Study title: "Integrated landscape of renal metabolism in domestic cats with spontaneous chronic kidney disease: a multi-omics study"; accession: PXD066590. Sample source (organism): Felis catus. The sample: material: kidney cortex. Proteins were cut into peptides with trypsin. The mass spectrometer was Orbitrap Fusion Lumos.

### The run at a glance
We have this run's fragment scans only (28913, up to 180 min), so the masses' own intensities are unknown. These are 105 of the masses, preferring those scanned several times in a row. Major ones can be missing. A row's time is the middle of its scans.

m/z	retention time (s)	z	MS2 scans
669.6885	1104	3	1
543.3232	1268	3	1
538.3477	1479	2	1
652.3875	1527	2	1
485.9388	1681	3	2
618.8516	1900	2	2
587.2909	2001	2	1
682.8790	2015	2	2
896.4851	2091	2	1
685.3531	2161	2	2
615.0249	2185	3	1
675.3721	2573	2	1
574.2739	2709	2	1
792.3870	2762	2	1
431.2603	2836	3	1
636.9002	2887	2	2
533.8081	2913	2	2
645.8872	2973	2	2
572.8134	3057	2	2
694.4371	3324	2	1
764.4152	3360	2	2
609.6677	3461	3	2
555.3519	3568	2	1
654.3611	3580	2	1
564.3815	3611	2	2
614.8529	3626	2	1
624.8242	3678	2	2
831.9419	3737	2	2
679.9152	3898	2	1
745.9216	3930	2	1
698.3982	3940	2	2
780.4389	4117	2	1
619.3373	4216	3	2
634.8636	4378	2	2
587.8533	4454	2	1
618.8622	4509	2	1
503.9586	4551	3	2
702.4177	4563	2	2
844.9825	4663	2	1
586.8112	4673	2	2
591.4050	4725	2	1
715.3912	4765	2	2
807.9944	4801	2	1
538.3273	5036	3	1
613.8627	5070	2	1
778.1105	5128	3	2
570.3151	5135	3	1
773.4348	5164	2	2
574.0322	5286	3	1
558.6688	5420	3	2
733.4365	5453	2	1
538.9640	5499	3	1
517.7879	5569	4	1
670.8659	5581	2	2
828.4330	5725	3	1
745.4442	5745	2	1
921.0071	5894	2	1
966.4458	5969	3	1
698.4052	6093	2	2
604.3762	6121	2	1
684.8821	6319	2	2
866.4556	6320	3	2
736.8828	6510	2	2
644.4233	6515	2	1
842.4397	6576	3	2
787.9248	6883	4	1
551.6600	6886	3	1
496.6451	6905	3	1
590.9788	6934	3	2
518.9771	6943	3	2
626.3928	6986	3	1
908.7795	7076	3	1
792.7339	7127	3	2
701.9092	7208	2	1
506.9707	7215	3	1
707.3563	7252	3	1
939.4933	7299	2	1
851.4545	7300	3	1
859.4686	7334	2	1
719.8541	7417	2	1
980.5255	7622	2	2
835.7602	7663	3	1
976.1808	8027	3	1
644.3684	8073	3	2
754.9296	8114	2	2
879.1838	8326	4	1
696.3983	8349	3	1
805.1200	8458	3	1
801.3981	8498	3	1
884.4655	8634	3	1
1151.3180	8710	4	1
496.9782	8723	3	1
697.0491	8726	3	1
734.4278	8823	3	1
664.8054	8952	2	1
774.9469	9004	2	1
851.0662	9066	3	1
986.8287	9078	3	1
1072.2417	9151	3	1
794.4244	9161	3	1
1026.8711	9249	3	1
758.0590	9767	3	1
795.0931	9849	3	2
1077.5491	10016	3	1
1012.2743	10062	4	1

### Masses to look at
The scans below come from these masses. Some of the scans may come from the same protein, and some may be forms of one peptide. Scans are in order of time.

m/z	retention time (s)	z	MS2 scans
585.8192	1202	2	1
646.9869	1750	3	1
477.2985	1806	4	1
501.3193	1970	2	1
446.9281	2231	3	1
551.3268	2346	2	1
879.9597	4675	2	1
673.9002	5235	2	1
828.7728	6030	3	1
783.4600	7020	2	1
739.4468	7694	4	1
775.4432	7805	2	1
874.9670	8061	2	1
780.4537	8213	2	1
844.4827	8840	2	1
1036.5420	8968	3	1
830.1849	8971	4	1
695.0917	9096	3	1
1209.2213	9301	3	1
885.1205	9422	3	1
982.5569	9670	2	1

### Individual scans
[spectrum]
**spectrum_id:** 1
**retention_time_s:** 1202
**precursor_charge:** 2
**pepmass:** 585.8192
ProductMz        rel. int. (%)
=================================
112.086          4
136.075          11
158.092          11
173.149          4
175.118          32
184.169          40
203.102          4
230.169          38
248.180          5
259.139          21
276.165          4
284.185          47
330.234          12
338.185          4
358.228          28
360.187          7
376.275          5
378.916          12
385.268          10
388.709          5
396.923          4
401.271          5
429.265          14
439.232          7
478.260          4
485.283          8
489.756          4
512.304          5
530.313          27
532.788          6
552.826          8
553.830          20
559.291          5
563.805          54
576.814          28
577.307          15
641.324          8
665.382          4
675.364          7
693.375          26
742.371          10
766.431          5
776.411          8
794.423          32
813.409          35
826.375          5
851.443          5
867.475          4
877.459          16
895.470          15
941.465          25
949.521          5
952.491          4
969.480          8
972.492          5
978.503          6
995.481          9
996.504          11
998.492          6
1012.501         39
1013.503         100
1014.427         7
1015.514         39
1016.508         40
Ions assigned: cleaved tag (230.169), y7 (813.409), y1 (175.118), b5 (794.423), prec-H2O^2 (576.814), b1 (358.228), b3 (530.313), b4 (693.375), y2-NH3 (259.139), b6-H2O (877.459), prec-NH3^2 (577.307), b6 (895.470), b2 (429.265), a1 (330.234), imm. Y (136.075), y1-NH3 (158.092), y6 (742.371), y5 (641.324), b5-H2O (776.411), y3-NH3 (360.187), b4-H2O (675.364), b7-H2O (978.503), b3-H2O (512.304), a5 (766.431), a2 (401.271), a4 (665.382), y4 (478.260), imm. R-NH3 (112.086), y2 (276.165), a6 (867.475)
Peptide: (+229.16)-QATYTTTR
Certainty: 99%
Protein: Solute carrier family 25 member 11 (SLC25A11, A0ABI7ZTA8)

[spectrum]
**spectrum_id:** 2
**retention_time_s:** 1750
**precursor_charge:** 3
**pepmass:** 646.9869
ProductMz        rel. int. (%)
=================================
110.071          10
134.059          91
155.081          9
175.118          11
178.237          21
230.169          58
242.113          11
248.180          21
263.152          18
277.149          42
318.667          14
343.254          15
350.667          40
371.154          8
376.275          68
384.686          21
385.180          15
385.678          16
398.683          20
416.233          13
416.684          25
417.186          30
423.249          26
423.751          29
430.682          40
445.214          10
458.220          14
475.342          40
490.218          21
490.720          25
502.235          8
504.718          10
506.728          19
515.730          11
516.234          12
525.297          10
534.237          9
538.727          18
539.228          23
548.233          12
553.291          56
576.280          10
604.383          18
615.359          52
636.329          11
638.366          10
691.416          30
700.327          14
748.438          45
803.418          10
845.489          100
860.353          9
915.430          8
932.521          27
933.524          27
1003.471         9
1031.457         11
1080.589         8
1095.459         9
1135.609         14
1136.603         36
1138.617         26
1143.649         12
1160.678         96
Ions assigned: y6 (845.489), y1 (376.275), cleaved tag (230.169), b3 (553.291), y5 (748.438), b3^2 (277.149), b4^2 (350.667), b5^2 (430.682), y2 (475.342), y4 (691.416), y7+i (933.524), y7 (932.521), y6^2 (423.249), b7-H2O^2+i (539.228), y3 (604.383), b7-H2O^2 (538.727), b4 (700.327), b2 (416.233), int(SPG) (242.113), b4-CH4SO (636.329), imm. H (110.071), a3 (525.297), b5 (860.353), int(PGSE) (371.154)
Peptide: (+229.16)-EGHM(+15.99)C(+57.02)FSPGSEVK(+229.16)
Certainty: 99%
Protein: Galectin (LGALS2, A0ABI7ZHP8)

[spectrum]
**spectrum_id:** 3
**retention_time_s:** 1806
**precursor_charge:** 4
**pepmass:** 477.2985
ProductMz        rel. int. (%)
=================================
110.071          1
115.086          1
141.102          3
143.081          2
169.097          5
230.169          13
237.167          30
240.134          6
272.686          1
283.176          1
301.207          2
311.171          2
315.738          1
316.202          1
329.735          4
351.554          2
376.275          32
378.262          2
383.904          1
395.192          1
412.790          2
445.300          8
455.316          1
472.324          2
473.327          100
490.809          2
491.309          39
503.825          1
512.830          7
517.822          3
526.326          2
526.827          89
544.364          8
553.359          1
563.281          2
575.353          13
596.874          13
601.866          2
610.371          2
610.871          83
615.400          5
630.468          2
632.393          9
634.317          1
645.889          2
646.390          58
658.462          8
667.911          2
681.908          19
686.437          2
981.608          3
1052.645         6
Ions assigned: y2 (473.327), b6^2 (526.827), b8^2 (610.871), b9^2 (646.390), b5^2 (491.309), y1 (376.275), y2^2 (237.167), b10^2 (681.908), b7^2 (575.353), cleaved tag (230.169), y3 (544.364), b2 (658.462), int(APA) (240.134), b6 (1052.645), int(AP) (169.097), y4 (615.400), b2^2 (329.735), int(AP-CO) (141.102), b6-H2O^2 (517.822), b5 (981.608), int(APAA) (311.171), b3^2 (378.262), b1 (301.207), int(PPEAPA) (563.281), y5 (686.437), b8-H2O^2 (601.866), int(AA) (143.081), a2 (630.468), int(PPEA) (395.192), y3^2 (272.686), y2-H2O (455.316), int(AA-CO) (115.086)
Peptide: (+229.16)-AK(+229.16)PPEAPAAAAPK(+229.16)
Certainty: 99%
Protein: Dihydrolipoyllysine-residue succinyltransferase component of 2-oxoglutarate dehydrogenase complex, mitochondrial (DLST, A0ABI8ACZ6)

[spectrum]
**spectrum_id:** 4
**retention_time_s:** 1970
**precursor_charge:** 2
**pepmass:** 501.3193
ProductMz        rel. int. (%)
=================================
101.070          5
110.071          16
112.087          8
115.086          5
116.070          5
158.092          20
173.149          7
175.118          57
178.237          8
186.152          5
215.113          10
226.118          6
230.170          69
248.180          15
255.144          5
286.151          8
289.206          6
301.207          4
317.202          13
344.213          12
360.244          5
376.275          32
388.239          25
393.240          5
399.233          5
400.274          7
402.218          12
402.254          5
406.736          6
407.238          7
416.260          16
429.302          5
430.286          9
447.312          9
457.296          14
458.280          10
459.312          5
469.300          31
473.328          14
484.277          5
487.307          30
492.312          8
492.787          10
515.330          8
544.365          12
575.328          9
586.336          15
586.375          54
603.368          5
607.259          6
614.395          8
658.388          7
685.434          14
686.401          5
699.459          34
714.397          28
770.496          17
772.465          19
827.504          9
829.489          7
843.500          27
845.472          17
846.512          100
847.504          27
Ions assigned: cleaved tag (230.170), y1 (175.118), b4 (586.375), b5 (699.459), b3-H2O (469.300), b3 (487.307), b2 (388.239), y1-NH3 (158.092), b6 (770.496), y4 (416.260), y7 (685.434), b1 (317.202), y2-NH3 (215.113), y6 (614.395), y5 (515.330), prec-H2O^2 (492.312), y3-NH3 (286.151), imm. R-NH3 (112.087), a1 (289.206), a2 (360.244), y4-NH3 (399.233), a3 (459.312)
Peptide: (+229.16)-SAVVLAGR
Certainty: 99%
Protein: Acyl-CoA synthetase family member 3 (ACSF3, A0ABI7WN92)

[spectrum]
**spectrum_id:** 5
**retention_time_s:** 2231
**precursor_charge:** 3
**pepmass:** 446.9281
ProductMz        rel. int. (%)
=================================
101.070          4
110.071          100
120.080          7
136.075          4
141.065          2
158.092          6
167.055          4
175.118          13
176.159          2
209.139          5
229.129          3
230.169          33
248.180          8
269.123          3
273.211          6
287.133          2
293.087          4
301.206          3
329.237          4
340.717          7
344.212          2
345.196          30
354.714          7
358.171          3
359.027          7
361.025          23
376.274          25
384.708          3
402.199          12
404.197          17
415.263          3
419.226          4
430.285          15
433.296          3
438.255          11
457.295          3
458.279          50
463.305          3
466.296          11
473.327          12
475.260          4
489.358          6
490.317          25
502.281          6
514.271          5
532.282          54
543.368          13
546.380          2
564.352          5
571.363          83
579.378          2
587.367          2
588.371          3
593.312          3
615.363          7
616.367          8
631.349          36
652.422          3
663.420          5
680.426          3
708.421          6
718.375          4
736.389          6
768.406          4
Ions assigned: imm. H (110.071), b3 (571.363), y5 (532.282), b2 (458.279), y6 (631.349), cleaved tag (230.169), b1 (345.196), a2 (430.285), a3 (543.368), y1 (175.118), b4^2 (354.714), y1-NH3 (158.092), b4 (708.421), y5-H2O (514.271), imm. Q (101.070), y4 (475.260), y7 (768.406), a4 (680.426), int(GTQ-H2O) (269.123), y2-NH3 (229.129), y7^2 (384.708), int(GTQA) (358.171), int(GTQ) (287.133)
Peptide: (+229.16)-DLLHVGTQAR
Certainty: 99%
Protein: 5-oxoprolinase, ATP-hydrolysing (OPLAH, A0ABI7VT47)

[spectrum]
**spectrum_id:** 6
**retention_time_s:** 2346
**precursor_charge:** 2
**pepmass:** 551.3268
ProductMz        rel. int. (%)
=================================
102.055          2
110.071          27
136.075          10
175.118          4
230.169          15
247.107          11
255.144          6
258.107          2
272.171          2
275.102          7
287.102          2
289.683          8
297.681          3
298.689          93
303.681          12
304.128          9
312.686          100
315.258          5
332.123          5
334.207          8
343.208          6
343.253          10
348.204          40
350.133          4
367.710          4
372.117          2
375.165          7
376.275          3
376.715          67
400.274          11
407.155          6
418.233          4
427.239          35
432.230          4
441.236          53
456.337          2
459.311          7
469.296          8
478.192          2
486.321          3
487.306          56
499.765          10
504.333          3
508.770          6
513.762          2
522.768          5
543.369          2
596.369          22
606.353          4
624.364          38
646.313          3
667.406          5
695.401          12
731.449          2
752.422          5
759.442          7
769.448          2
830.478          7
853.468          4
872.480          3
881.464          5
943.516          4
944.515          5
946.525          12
Ions assigned: cleaved tag (230.169), b1 (343.253), b5 (759.442), b6 (830.478), y3 (343.208), y2-NH3 (255.144), a1 (315.258), y1 (175.118), y6 (646.313), imm. E (102.055), y2 (272.171), b3 (543.369), b2 (456.337), a5 (731.449)
Peptide: (+229.16)-LLSSEAPR
Certainty: 90%
Protein: Acyl-CoA synthetase family member 3 (ACSF3, A0ABI7WN92)

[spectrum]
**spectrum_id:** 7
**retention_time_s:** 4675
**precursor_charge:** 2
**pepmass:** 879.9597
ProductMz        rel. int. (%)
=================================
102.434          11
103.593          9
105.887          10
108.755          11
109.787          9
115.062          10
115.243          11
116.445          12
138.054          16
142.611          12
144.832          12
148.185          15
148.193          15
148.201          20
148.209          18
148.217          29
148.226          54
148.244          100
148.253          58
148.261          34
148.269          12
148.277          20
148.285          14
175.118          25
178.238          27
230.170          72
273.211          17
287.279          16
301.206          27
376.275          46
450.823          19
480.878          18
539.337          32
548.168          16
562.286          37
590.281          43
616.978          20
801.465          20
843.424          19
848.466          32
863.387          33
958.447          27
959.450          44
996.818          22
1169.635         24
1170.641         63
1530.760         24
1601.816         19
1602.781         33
Ions assigned: cleaved tag (230.170), y1 (376.275), b3 (590.281), a3 (562.286), y2 (539.337), b1 (301.206), b7 (958.447), y8 (1169.635), y4 (801.465), b6 (843.424), a1 (273.211)
Peptide: (+229.16)-AC(+57.02)EPGVDYVYK(+229.16)
Certainty: 99%
Protein: Complement C3 (C3, A0ABI8ASK7)

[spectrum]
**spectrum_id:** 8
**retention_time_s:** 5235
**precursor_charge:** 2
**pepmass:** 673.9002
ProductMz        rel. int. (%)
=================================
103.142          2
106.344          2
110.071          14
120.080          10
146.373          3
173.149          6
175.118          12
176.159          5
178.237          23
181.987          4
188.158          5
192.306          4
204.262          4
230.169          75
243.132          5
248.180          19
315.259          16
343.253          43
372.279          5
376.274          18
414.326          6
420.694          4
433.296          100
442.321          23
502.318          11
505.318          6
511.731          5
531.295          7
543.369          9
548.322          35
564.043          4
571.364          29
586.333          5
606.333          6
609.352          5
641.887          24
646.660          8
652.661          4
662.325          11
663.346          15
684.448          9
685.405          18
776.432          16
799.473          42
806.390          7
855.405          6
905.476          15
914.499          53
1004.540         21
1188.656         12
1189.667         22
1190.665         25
Ions assigned: y2 (433.296), cleaved tag (230.169), b5 (914.499), b1 (343.253), b4 (799.473), y3 (548.322), y6 (1004.540), y1 (376.274), a1 (315.259), imm. H (110.071), y3-NH3 (531.295)
Peptide: (+229.16)-IYHRDGK(+229.16)
Certainty: 35%
Runners-up: something unlisted - 65%
Protein: SH2 domain-containing protein (PIK3R3, A0ABI8A5Y7), if the peptide is right

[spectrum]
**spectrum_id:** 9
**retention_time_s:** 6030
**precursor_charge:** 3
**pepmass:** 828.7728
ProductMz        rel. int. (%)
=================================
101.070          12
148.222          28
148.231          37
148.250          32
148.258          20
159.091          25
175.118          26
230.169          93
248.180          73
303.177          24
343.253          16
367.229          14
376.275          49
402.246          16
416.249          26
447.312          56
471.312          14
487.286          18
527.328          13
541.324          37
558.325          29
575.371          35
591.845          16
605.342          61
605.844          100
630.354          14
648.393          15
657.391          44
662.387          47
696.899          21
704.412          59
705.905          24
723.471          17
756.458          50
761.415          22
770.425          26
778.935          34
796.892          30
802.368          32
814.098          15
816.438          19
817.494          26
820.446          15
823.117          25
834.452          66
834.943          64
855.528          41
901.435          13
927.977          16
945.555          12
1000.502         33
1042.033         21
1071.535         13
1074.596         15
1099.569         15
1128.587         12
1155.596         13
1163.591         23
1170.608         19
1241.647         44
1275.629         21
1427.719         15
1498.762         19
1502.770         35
Ions assigned: cleaved tag (230.169), b13^2 (834.943), b9^2 (605.342), y1 (175.118), imm. W (159.091), y2 (303.177), y10 (1275.629), b16^2 (1042.033), y6 (816.438), b4-NH3 (723.471), b14^2 (927.977), b1 (343.253), y3 (402.246), b2 (471.312), y5 (630.354), y18^2 (1071.535), b18^2 (1155.596), imm. Q (101.070)
Peptide: (+229.16)-LQIRPAEGDTETQWVEVQR
Certainty: 90%
Protein: D-aminoacyl-tRNA deacylase (DTD2, A0ABI7ZEC3)

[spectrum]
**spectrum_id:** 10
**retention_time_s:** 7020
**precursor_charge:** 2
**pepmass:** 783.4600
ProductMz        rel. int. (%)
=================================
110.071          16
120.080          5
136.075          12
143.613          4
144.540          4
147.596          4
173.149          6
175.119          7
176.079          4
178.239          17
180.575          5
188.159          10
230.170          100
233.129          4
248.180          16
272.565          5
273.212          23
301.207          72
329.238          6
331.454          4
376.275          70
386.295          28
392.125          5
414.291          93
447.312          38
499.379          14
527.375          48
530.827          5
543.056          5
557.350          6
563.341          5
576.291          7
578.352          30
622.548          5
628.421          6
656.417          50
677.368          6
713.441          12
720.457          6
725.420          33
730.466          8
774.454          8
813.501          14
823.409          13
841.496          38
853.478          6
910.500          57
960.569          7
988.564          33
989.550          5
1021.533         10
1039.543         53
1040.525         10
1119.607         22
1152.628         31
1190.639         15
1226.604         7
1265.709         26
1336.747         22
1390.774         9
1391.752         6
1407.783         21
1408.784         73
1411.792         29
Ions assigned: cleaved tag (230.170), b2 (414.291), b1 (301.207), y1 (376.275), y6 (910.500), y7 (1039.543), b4 (656.417), b3 (527.375), y2 (447.312), b6 (841.496), b7 (988.564), y4 (725.420), y8 (1152.628), y3 (578.352), a2 (386.295), y9 (1265.709), a1 (273.212), b8 (1119.607), b9 (1190.639), a3 (499.379), a6 (813.501), b5 (713.441), y7-H2O (1021.533), prec-H2O^2 (774.454), a7 (960.569), y5 (853.478), a4 (628.421), imm. F (120.080)
Peptide: (+229.16)-ALIEGQFMAK(+229.16)
Certainty: 99%
Protein: Xylulose kinase (XYLB, A0ABI7WP69)

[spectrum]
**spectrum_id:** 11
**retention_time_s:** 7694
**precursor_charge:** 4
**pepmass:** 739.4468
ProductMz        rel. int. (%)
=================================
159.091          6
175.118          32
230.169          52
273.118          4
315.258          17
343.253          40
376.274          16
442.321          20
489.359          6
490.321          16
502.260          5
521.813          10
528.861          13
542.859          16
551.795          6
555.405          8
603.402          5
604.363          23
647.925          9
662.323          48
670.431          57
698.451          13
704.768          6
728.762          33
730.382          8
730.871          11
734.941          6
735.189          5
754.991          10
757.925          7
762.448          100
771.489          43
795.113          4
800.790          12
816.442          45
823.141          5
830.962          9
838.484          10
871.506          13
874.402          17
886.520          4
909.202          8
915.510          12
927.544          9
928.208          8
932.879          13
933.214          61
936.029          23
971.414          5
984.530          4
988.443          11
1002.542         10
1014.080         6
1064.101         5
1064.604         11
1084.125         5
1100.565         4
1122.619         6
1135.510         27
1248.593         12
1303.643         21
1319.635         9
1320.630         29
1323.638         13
Ions assigned: -
Peptide: unknown

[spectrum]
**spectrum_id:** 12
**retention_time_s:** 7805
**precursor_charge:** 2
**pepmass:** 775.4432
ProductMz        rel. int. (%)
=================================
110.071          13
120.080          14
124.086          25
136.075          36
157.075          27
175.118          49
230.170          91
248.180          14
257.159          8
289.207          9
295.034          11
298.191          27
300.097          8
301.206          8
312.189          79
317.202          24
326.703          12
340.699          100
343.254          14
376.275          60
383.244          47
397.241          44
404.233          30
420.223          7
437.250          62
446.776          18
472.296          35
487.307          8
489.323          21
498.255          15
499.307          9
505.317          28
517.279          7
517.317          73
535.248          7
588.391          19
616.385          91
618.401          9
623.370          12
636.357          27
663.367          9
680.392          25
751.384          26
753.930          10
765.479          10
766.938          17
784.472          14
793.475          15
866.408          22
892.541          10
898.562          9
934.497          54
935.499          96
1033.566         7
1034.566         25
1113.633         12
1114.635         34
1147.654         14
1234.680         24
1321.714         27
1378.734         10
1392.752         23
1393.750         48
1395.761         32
Ions assigned: cleaved tag (230.170), b4 (616.385), b3 (517.317), y3 (437.250), y8 (934.497), y1 (175.118), int(SLVP) (397.241), imm. Y (136.075), b2 (404.233), b1 (317.202), a3 (489.323), a4 (588.391), int(PALTD) (498.255), b6 (784.472), b9 (1113.633), a1 (289.207), b3-H2O (499.307), y2-NH3 (257.159), y9 (1033.566), y4-NH3 (535.248), y3-NH3 (420.223)
Peptide: (+229.16)-SSLVPALTDYVR
Certainty: 99%
Protein: CutA divalent cation tolerance homolog (CUTA, A0ABI8AFD8)

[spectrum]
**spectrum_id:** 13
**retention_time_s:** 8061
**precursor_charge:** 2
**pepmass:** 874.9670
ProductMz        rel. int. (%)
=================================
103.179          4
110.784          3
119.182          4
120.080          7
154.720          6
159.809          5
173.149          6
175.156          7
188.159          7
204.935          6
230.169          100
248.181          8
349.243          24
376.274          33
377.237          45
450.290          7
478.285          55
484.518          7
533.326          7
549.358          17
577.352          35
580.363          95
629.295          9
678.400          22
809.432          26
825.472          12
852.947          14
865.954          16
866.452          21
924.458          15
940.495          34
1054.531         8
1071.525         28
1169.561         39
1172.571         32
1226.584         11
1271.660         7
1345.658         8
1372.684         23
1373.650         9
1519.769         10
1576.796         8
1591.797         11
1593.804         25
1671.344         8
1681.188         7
Ions assigned: cleaved tag (230.169), y3 (580.363), b2 (478.285), b1 (377.237), b8 (1169.561), b3 (577.352), b6 (940.495), y1 (376.274), y8 (1172.571), y7 (1071.525), y5 (809.432), a1 (349.243), y10 (1372.684), b4 (678.400), prec-NH3^2 (866.452), a3 (549.358), prec-H2O^2 (865.954), y6 (924.458), b5 (825.472), b9 (1226.584), b10 (1373.650), a10 (1345.658), b7 (1054.531), imm. F (120.080), a2 (450.290)
Peptide: (+229.16)-FTVTFDNDGFK(+229.16)
Certainty: 99%
Protein: Galectin (LGALS2, A0ABI7ZHP8)

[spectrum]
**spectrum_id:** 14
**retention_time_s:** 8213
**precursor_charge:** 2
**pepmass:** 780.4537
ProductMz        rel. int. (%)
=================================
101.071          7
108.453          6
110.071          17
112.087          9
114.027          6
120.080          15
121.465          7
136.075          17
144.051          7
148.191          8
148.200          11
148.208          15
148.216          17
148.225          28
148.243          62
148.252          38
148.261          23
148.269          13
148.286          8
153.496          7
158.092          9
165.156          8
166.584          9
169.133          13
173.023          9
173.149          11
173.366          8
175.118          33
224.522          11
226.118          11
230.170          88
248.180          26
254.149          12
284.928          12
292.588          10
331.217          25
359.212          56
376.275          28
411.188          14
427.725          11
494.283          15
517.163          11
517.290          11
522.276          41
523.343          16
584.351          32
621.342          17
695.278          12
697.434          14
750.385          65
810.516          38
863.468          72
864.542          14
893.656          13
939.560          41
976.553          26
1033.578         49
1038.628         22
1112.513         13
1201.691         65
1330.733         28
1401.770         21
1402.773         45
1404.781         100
Ions assigned: cleaved tag (230.170), b5 (863.468), b4 (750.385), y11 (1201.691), b1 (359.212), b7 (1033.578), b2 (522.276), y9 (939.560), y8 (810.516), y1 (175.118), y6 (584.351), b6 (976.553), a1 (331.217), y10 (1038.628), imm. Y (136.075), b3 (621.342), a2 (494.283), y7 (697.434), int(GPV) (254.149), y1-NH3 (158.092), imm. R-NH3 (112.087)
Peptide: (+229.16)-EYVELLGPVVGR
Certainty: 99%
Protein: Acyl-CoA synthetase family member 3 (ACSF3, A0ABI7WN92)

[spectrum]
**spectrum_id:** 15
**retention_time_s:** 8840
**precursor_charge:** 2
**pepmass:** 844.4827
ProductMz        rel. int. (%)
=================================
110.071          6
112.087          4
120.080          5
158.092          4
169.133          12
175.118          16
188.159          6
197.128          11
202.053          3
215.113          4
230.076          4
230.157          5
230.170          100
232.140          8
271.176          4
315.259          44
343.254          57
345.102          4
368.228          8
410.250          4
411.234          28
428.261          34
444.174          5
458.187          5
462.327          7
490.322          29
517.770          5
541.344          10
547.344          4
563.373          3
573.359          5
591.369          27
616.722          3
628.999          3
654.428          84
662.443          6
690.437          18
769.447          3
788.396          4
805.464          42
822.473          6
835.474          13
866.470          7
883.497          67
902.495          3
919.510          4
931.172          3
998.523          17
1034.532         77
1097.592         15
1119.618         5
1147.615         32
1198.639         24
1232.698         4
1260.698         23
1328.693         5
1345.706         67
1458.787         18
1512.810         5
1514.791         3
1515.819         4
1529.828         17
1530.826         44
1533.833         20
Ions assigned: cleaved tag (230.170), y6 (654.428), b7 (1034.532), y8 (883.497), y12 (1345.706), b1 (343.254), a1 (315.259), b5 (805.464), y4 (428.261), b8 (1147.615), b2 (490.322), y4-NH3 (411.234), b3 (591.369), y11 (1198.639), b9 (1260.698), b4 (690.437), y9 (998.523), y1 (175.118), y10 (1097.592), prec-H2O^2 (835.474), int(PV-CO) (169.133), int(PV) (197.128), y5 (541.344), y2 (232.140), y8-NH3 (866.470), a2 (462.327), a4 (662.443), a8 (1119.618), imm. F (120.080), y12-NH3 (1328.693), int(DNDL) (458.187), b3-H2O (573.359), int(VDND) (444.174), b6 (919.510), a9 (1232.698), imm. R-NH3 (112.087), int(DND) (345.102), int(DN) (230.076), y2-NH3 (215.113), y4-H2O (410.250), y1-NH3 (158.092), a3 (563.373), y7 (769.447)
Peptide: (+229.16)-IFTVDNDLLPVGR
Certainty: 99%
Protein: Complement C3 (C3, A0ABI8ASK7)

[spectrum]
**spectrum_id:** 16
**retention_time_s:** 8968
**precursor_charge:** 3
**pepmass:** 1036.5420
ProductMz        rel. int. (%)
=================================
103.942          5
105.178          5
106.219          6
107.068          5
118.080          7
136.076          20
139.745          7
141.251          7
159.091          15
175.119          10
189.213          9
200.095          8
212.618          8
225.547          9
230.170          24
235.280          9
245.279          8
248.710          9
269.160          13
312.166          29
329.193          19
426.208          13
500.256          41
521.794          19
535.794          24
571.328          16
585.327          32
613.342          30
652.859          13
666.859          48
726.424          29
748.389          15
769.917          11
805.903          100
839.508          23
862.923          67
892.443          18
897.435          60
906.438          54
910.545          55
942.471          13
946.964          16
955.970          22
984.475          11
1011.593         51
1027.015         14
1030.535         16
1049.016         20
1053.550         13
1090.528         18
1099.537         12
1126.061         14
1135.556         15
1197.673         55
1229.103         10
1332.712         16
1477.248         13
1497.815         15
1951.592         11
Ions assigned: b12^2 (805.903), b13^2 (862.923), b14-H2O^2 (897.435), y9 (910.545), y11 (1197.673), b14^2 (906.438), y10 (1011.593), b10^2 (666.859), y5 (500.256), b9^2 (585.327), y6 (613.342), y7 (726.424), y3-NH3 (312.166), cleaved tag (230.170), b8^2 (535.794), y8 (839.508), b15^2 (955.970), b16^2 (1049.016), imm. Y (136.076), y3 (329.193), b17-H2O^2 (1090.528), b15-H2O^2 (946.964), prec-H2O^3 (1030.535), b10 (1332.712), b11^2 (748.389), y14 (1497.815), imm. W (159.091), b18-H2O^2 (1126.061), y4-NH3 (426.208), b8-NH3 (1053.550), b17^2 (1099.537), y1 (175.119)
Peptide: (+229.16)-GGALRQEEVYYDNSVWTALLLGNPGR
Certainty: 99%
Protein: 11-beta-hydroxysteroid dehydrogenase 1 (HSD11B1, A0ABI7W8E6)

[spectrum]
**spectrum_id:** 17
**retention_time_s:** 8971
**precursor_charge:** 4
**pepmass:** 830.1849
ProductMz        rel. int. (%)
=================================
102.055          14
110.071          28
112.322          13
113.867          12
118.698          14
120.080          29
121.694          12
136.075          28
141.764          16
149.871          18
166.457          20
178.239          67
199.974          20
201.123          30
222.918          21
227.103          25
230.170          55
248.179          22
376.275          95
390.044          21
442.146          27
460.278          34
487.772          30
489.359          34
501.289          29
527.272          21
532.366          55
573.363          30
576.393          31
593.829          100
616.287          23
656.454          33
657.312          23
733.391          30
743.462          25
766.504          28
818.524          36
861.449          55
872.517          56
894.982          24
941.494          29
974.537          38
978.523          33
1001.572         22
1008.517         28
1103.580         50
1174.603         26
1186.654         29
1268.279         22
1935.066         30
Ions assigned: y1 (376.275), cleaved tag (230.170), b5 (861.449), y3 (532.366), b7 (1103.580), b6 (974.537), b2 (460.278), b3 (573.363), b4 (733.391), imm. H (110.071), y9 (1174.603), int(PETSLE) (657.312), imm. E (102.055)
Peptide: (+229.16)-VMIC(+57.02)QLEVTPETSLEALTMAHSN(+0.98)GVK(+229.16)
Certainty: 90%
Protein: Ribokinase (RBKS, A0ABI7X180)

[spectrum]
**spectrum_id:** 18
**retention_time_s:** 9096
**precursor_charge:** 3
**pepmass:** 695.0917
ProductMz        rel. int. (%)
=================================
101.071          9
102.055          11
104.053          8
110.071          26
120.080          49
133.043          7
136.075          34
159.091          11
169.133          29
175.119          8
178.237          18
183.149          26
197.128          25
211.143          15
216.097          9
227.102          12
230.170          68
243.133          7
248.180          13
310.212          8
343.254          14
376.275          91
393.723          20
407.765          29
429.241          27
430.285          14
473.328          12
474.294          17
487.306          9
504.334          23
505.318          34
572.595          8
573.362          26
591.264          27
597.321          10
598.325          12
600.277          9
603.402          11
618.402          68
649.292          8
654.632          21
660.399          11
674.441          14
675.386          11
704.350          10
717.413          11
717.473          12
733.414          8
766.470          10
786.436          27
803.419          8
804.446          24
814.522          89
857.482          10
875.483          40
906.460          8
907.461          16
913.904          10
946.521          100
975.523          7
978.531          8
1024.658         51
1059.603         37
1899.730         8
Ions assigned: b8 (946.521), y1 (376.275), y5 (814.522), cleaved tag (230.170), y3 (618.402), y7 (1024.658), b7 (875.483), b9 (1059.603), y2 (505.318), y5^2 (407.765), int(PV-CO) (169.133), b6-H2O (786.436), b3 (573.362), int(LP-CO) (183.149), int(PV) (197.128), b6 (804.446), b2 (474.294), int(LP) (211.143), b1 (343.254), y4 (717.473), imm. E (102.055), b5 (717.413), b4 (660.399), b7-H2O (857.482), y2-H2O (487.306), int(GSA) (216.097), imm. M (104.053), int(LPV) (310.212), int(LE) (243.133)
Peptide: (+229.16)-LMVSGSAALPLPVLEK(+229.16)
Certainty: 99%
Protein: Acyl-CoA synthetase family member 3 (ACSF3, A0ABI7WN92)

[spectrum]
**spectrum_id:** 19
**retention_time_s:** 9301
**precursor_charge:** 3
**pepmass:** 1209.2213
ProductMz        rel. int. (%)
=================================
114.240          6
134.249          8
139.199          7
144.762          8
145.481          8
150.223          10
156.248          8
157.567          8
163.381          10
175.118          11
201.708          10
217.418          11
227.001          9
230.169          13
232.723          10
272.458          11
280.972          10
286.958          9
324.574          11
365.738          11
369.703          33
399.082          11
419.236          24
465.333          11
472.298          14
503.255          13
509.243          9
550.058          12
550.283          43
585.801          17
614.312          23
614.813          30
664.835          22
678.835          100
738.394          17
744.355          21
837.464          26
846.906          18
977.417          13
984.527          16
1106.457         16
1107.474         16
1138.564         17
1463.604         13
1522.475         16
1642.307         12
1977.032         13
Ions assigned: b10^2 (678.835), b7^2 (550.283), b4^2 (369.703), b9^2+i (614.813), b5 (837.464), b5^2 (419.236), b9^2 (614.312), b11^2 (744.355), b4 (738.394), b8^2 (585.801), b6 (984.527), y10 (1106.457), b2 (472.298), y13 (1463.604), y5 (503.255), cleaved tag (230.169), y9 (977.417), y1 (175.118)
Peptide: (+229.16)-LEHEVFDAGEMFGIMQVEEVEEESEGEAAR
Certainty: 90%
Protein: Tubulin--tyrosine ligase-like protein 12 SET-like domain-containing protein (TTLL12, A0ABI7ZRJ5)

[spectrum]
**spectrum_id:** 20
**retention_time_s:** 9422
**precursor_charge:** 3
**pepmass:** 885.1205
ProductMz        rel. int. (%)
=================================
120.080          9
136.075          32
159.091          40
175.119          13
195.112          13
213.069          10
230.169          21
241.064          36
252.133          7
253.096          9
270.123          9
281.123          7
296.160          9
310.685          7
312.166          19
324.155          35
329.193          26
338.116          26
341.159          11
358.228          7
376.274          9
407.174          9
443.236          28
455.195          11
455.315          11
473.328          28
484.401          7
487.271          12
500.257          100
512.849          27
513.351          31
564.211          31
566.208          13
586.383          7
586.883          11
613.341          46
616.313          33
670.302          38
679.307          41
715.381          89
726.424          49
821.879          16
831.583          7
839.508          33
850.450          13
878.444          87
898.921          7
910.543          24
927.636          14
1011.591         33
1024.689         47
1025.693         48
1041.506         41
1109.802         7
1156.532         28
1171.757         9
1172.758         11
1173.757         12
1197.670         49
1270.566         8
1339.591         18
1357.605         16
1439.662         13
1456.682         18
Relative to scan 16, the neutral mass is about 454.26 Da lighter. Shared peaks include that scan's y3, y5, y6, y7, y8, y9, y10 and y11. Moved by the same mass: scan 16's b10 to 878.444 (b5 here).
Ions assigned: y5 (500.257), b4 (715.381), b5 (878.444), y7 (726.424), y11 (1197.670), y6 (613.341), b6 (1041.506), imm. W (159.091), y8 (839.508), b3 (616.313), y10 (1011.591), imm. Y (136.075), b7 (1156.532), y4 (443.236), y3 (329.193), y9 (910.543), cleaved tag (230.169), y3-NH3 (312.166), b10 (1456.682), b9-H2O (1339.591), b9 (1357.605), y1 (175.119), a5 (850.450), b10-NH3 (1439.662), b2 (487.271), b8 (1270.566), b1 (358.228)
Peptide: (+229.16)-QEEVYYDNSVWTALLLGNPGR
Certainty: 99%
Protein: 11-beta-hydroxysteroid dehydrogenase 1 (HSD11B1, A0ABI7W8E6)

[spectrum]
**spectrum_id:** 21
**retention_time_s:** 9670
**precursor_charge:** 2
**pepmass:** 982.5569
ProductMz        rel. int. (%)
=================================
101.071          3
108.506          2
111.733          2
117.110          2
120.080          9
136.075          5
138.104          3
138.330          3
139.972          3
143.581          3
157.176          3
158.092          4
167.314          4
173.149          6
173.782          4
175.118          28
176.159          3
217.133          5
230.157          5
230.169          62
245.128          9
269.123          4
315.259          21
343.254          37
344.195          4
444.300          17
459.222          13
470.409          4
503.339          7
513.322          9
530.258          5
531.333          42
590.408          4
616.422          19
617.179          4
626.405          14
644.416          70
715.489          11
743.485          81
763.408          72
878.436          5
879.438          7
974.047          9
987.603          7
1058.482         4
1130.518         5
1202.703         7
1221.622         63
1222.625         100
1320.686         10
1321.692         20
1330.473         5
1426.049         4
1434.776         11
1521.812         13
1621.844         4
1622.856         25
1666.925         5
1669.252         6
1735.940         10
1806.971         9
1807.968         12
Ions assigned: b5 (743.485), y6 (763.408), b4 (644.416), y10 (1221.622), cleaved tag (230.169), b3 (531.333), b1 (343.254), y1 (175.118), a1 (315.259), a4 (616.422), b2 (444.300), b4-H2O (626.405), int(PFVD) (459.222), a5 (715.489), y11 (1320.686), imm. F (120.080), prec-NH3^2 (974.047), b3-H2O (513.322), int(PF) (245.128), b7 (987.603), a3 (503.339), int(PFVDA) (530.258), int(PF-CO) (217.133), y7 (878.436), int(VPF) (344.195), y14 (1621.844), y1-NH3 (158.092), imm. Q (101.071)
Peptide: (+229.16)-LTSLVPFVDAFQLER
Certainty: 99%
Protein: Eukaryotic translation initiation factor 3 subunit A (EIF3A, A0ABI7WQT7)

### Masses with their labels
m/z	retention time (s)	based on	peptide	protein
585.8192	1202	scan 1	(+229.16)-QATYTTTR	SLC25A11
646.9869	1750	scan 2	(+229.16)-EGHM(+15.99)C(+57.02)FSPGSEVK(+229.16)	LGALS2
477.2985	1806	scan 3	(+229.16)-AK(+229.16)PPEAPAAAAPK(+229.16)	DLST
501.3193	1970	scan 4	(+229.16)-SAVVLAGR	ACSF3
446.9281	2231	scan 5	(+229.16)-DLLHVGTQAR	OPLAH
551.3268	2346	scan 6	(+229.16)-LLSSEAPR	ACSF3
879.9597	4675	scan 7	(+229.16)-AC(+57.02)EPGVDYVYK(+229.16)	Complement C3 (A0ABI8ASK7)
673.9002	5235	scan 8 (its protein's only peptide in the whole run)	(+229.16)-IYHRDGK(+229.16) (only a guess)	PIK3R3, if the peptide is right (rests on one peptide)
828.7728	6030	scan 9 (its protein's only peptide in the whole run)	(+229.16)-LQIRPAEGDTETQWVEVQR	DTD2 (rests on one peptide)
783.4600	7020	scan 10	(+229.16)-ALIEGQFMAK(+229.16)	XYLB
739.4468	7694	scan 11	unknown	-
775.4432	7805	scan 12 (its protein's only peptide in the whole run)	(+229.16)-SSLVPALTDYVR	CUTA (rests on one peptide)
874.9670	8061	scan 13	(+229.16)-FTVTFDNDGFK(+229.16)	LGALS2
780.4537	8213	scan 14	(+229.16)-EYVELLGPVVGR	ACSF3
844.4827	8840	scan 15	(+229.16)-IFTVDNDLLPVGR	Complement C3 (A0ABI8ASK7)
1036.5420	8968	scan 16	(+229.16)-GGALRQEEVYYDNSVWTALLLGNPGR	HSD11B1
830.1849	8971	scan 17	(+229.16)-VMIC(+57.02)QLEVTPETSLEALTMAHSN(+0.98)GVK(+229.16)	RBKS
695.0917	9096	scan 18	(+229.16)-LMVSGSAALPLPVLEK(+229.16)	ACSF3
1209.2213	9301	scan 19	(+229.16)-LEHEVFDAGEMFGIMQVEEVEEESEGEAAR	TTLL12
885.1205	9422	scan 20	(+229.16)-QEEVYYDNSVWTALLLGNPGR	HSD11B1
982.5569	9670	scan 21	(+229.16)-LTSLVPFVDAFQLER	EIF3A

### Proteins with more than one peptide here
- Scans 2 and 13: 2 peptides of Galectin (LGALS2, A0ABI7ZHP8). These scans cover residues 102-125 of its 162 residues.
- Scans 4, 6, 14 and 18: 4 peptides of Acyl-CoA synthetase family member 3 (ACSF3, A0ABI7WN92). These scans cover residues 211-230, 347-354 and 395-410 of its 660 residues.
- Scans 7 and 15: 2 peptides of Complement C3 (C3, A0ABI8ASK7). These scans cover residues 149-161 and 1614-1624 of its 1741 residues.
- Scans 16 and 20: 2 peptides of 11-beta-hydroxysteroid dehydrogenase 1 (HSD11B1, A0ABI7W8E6). These scans cover residues 248-273 of its 292 residues.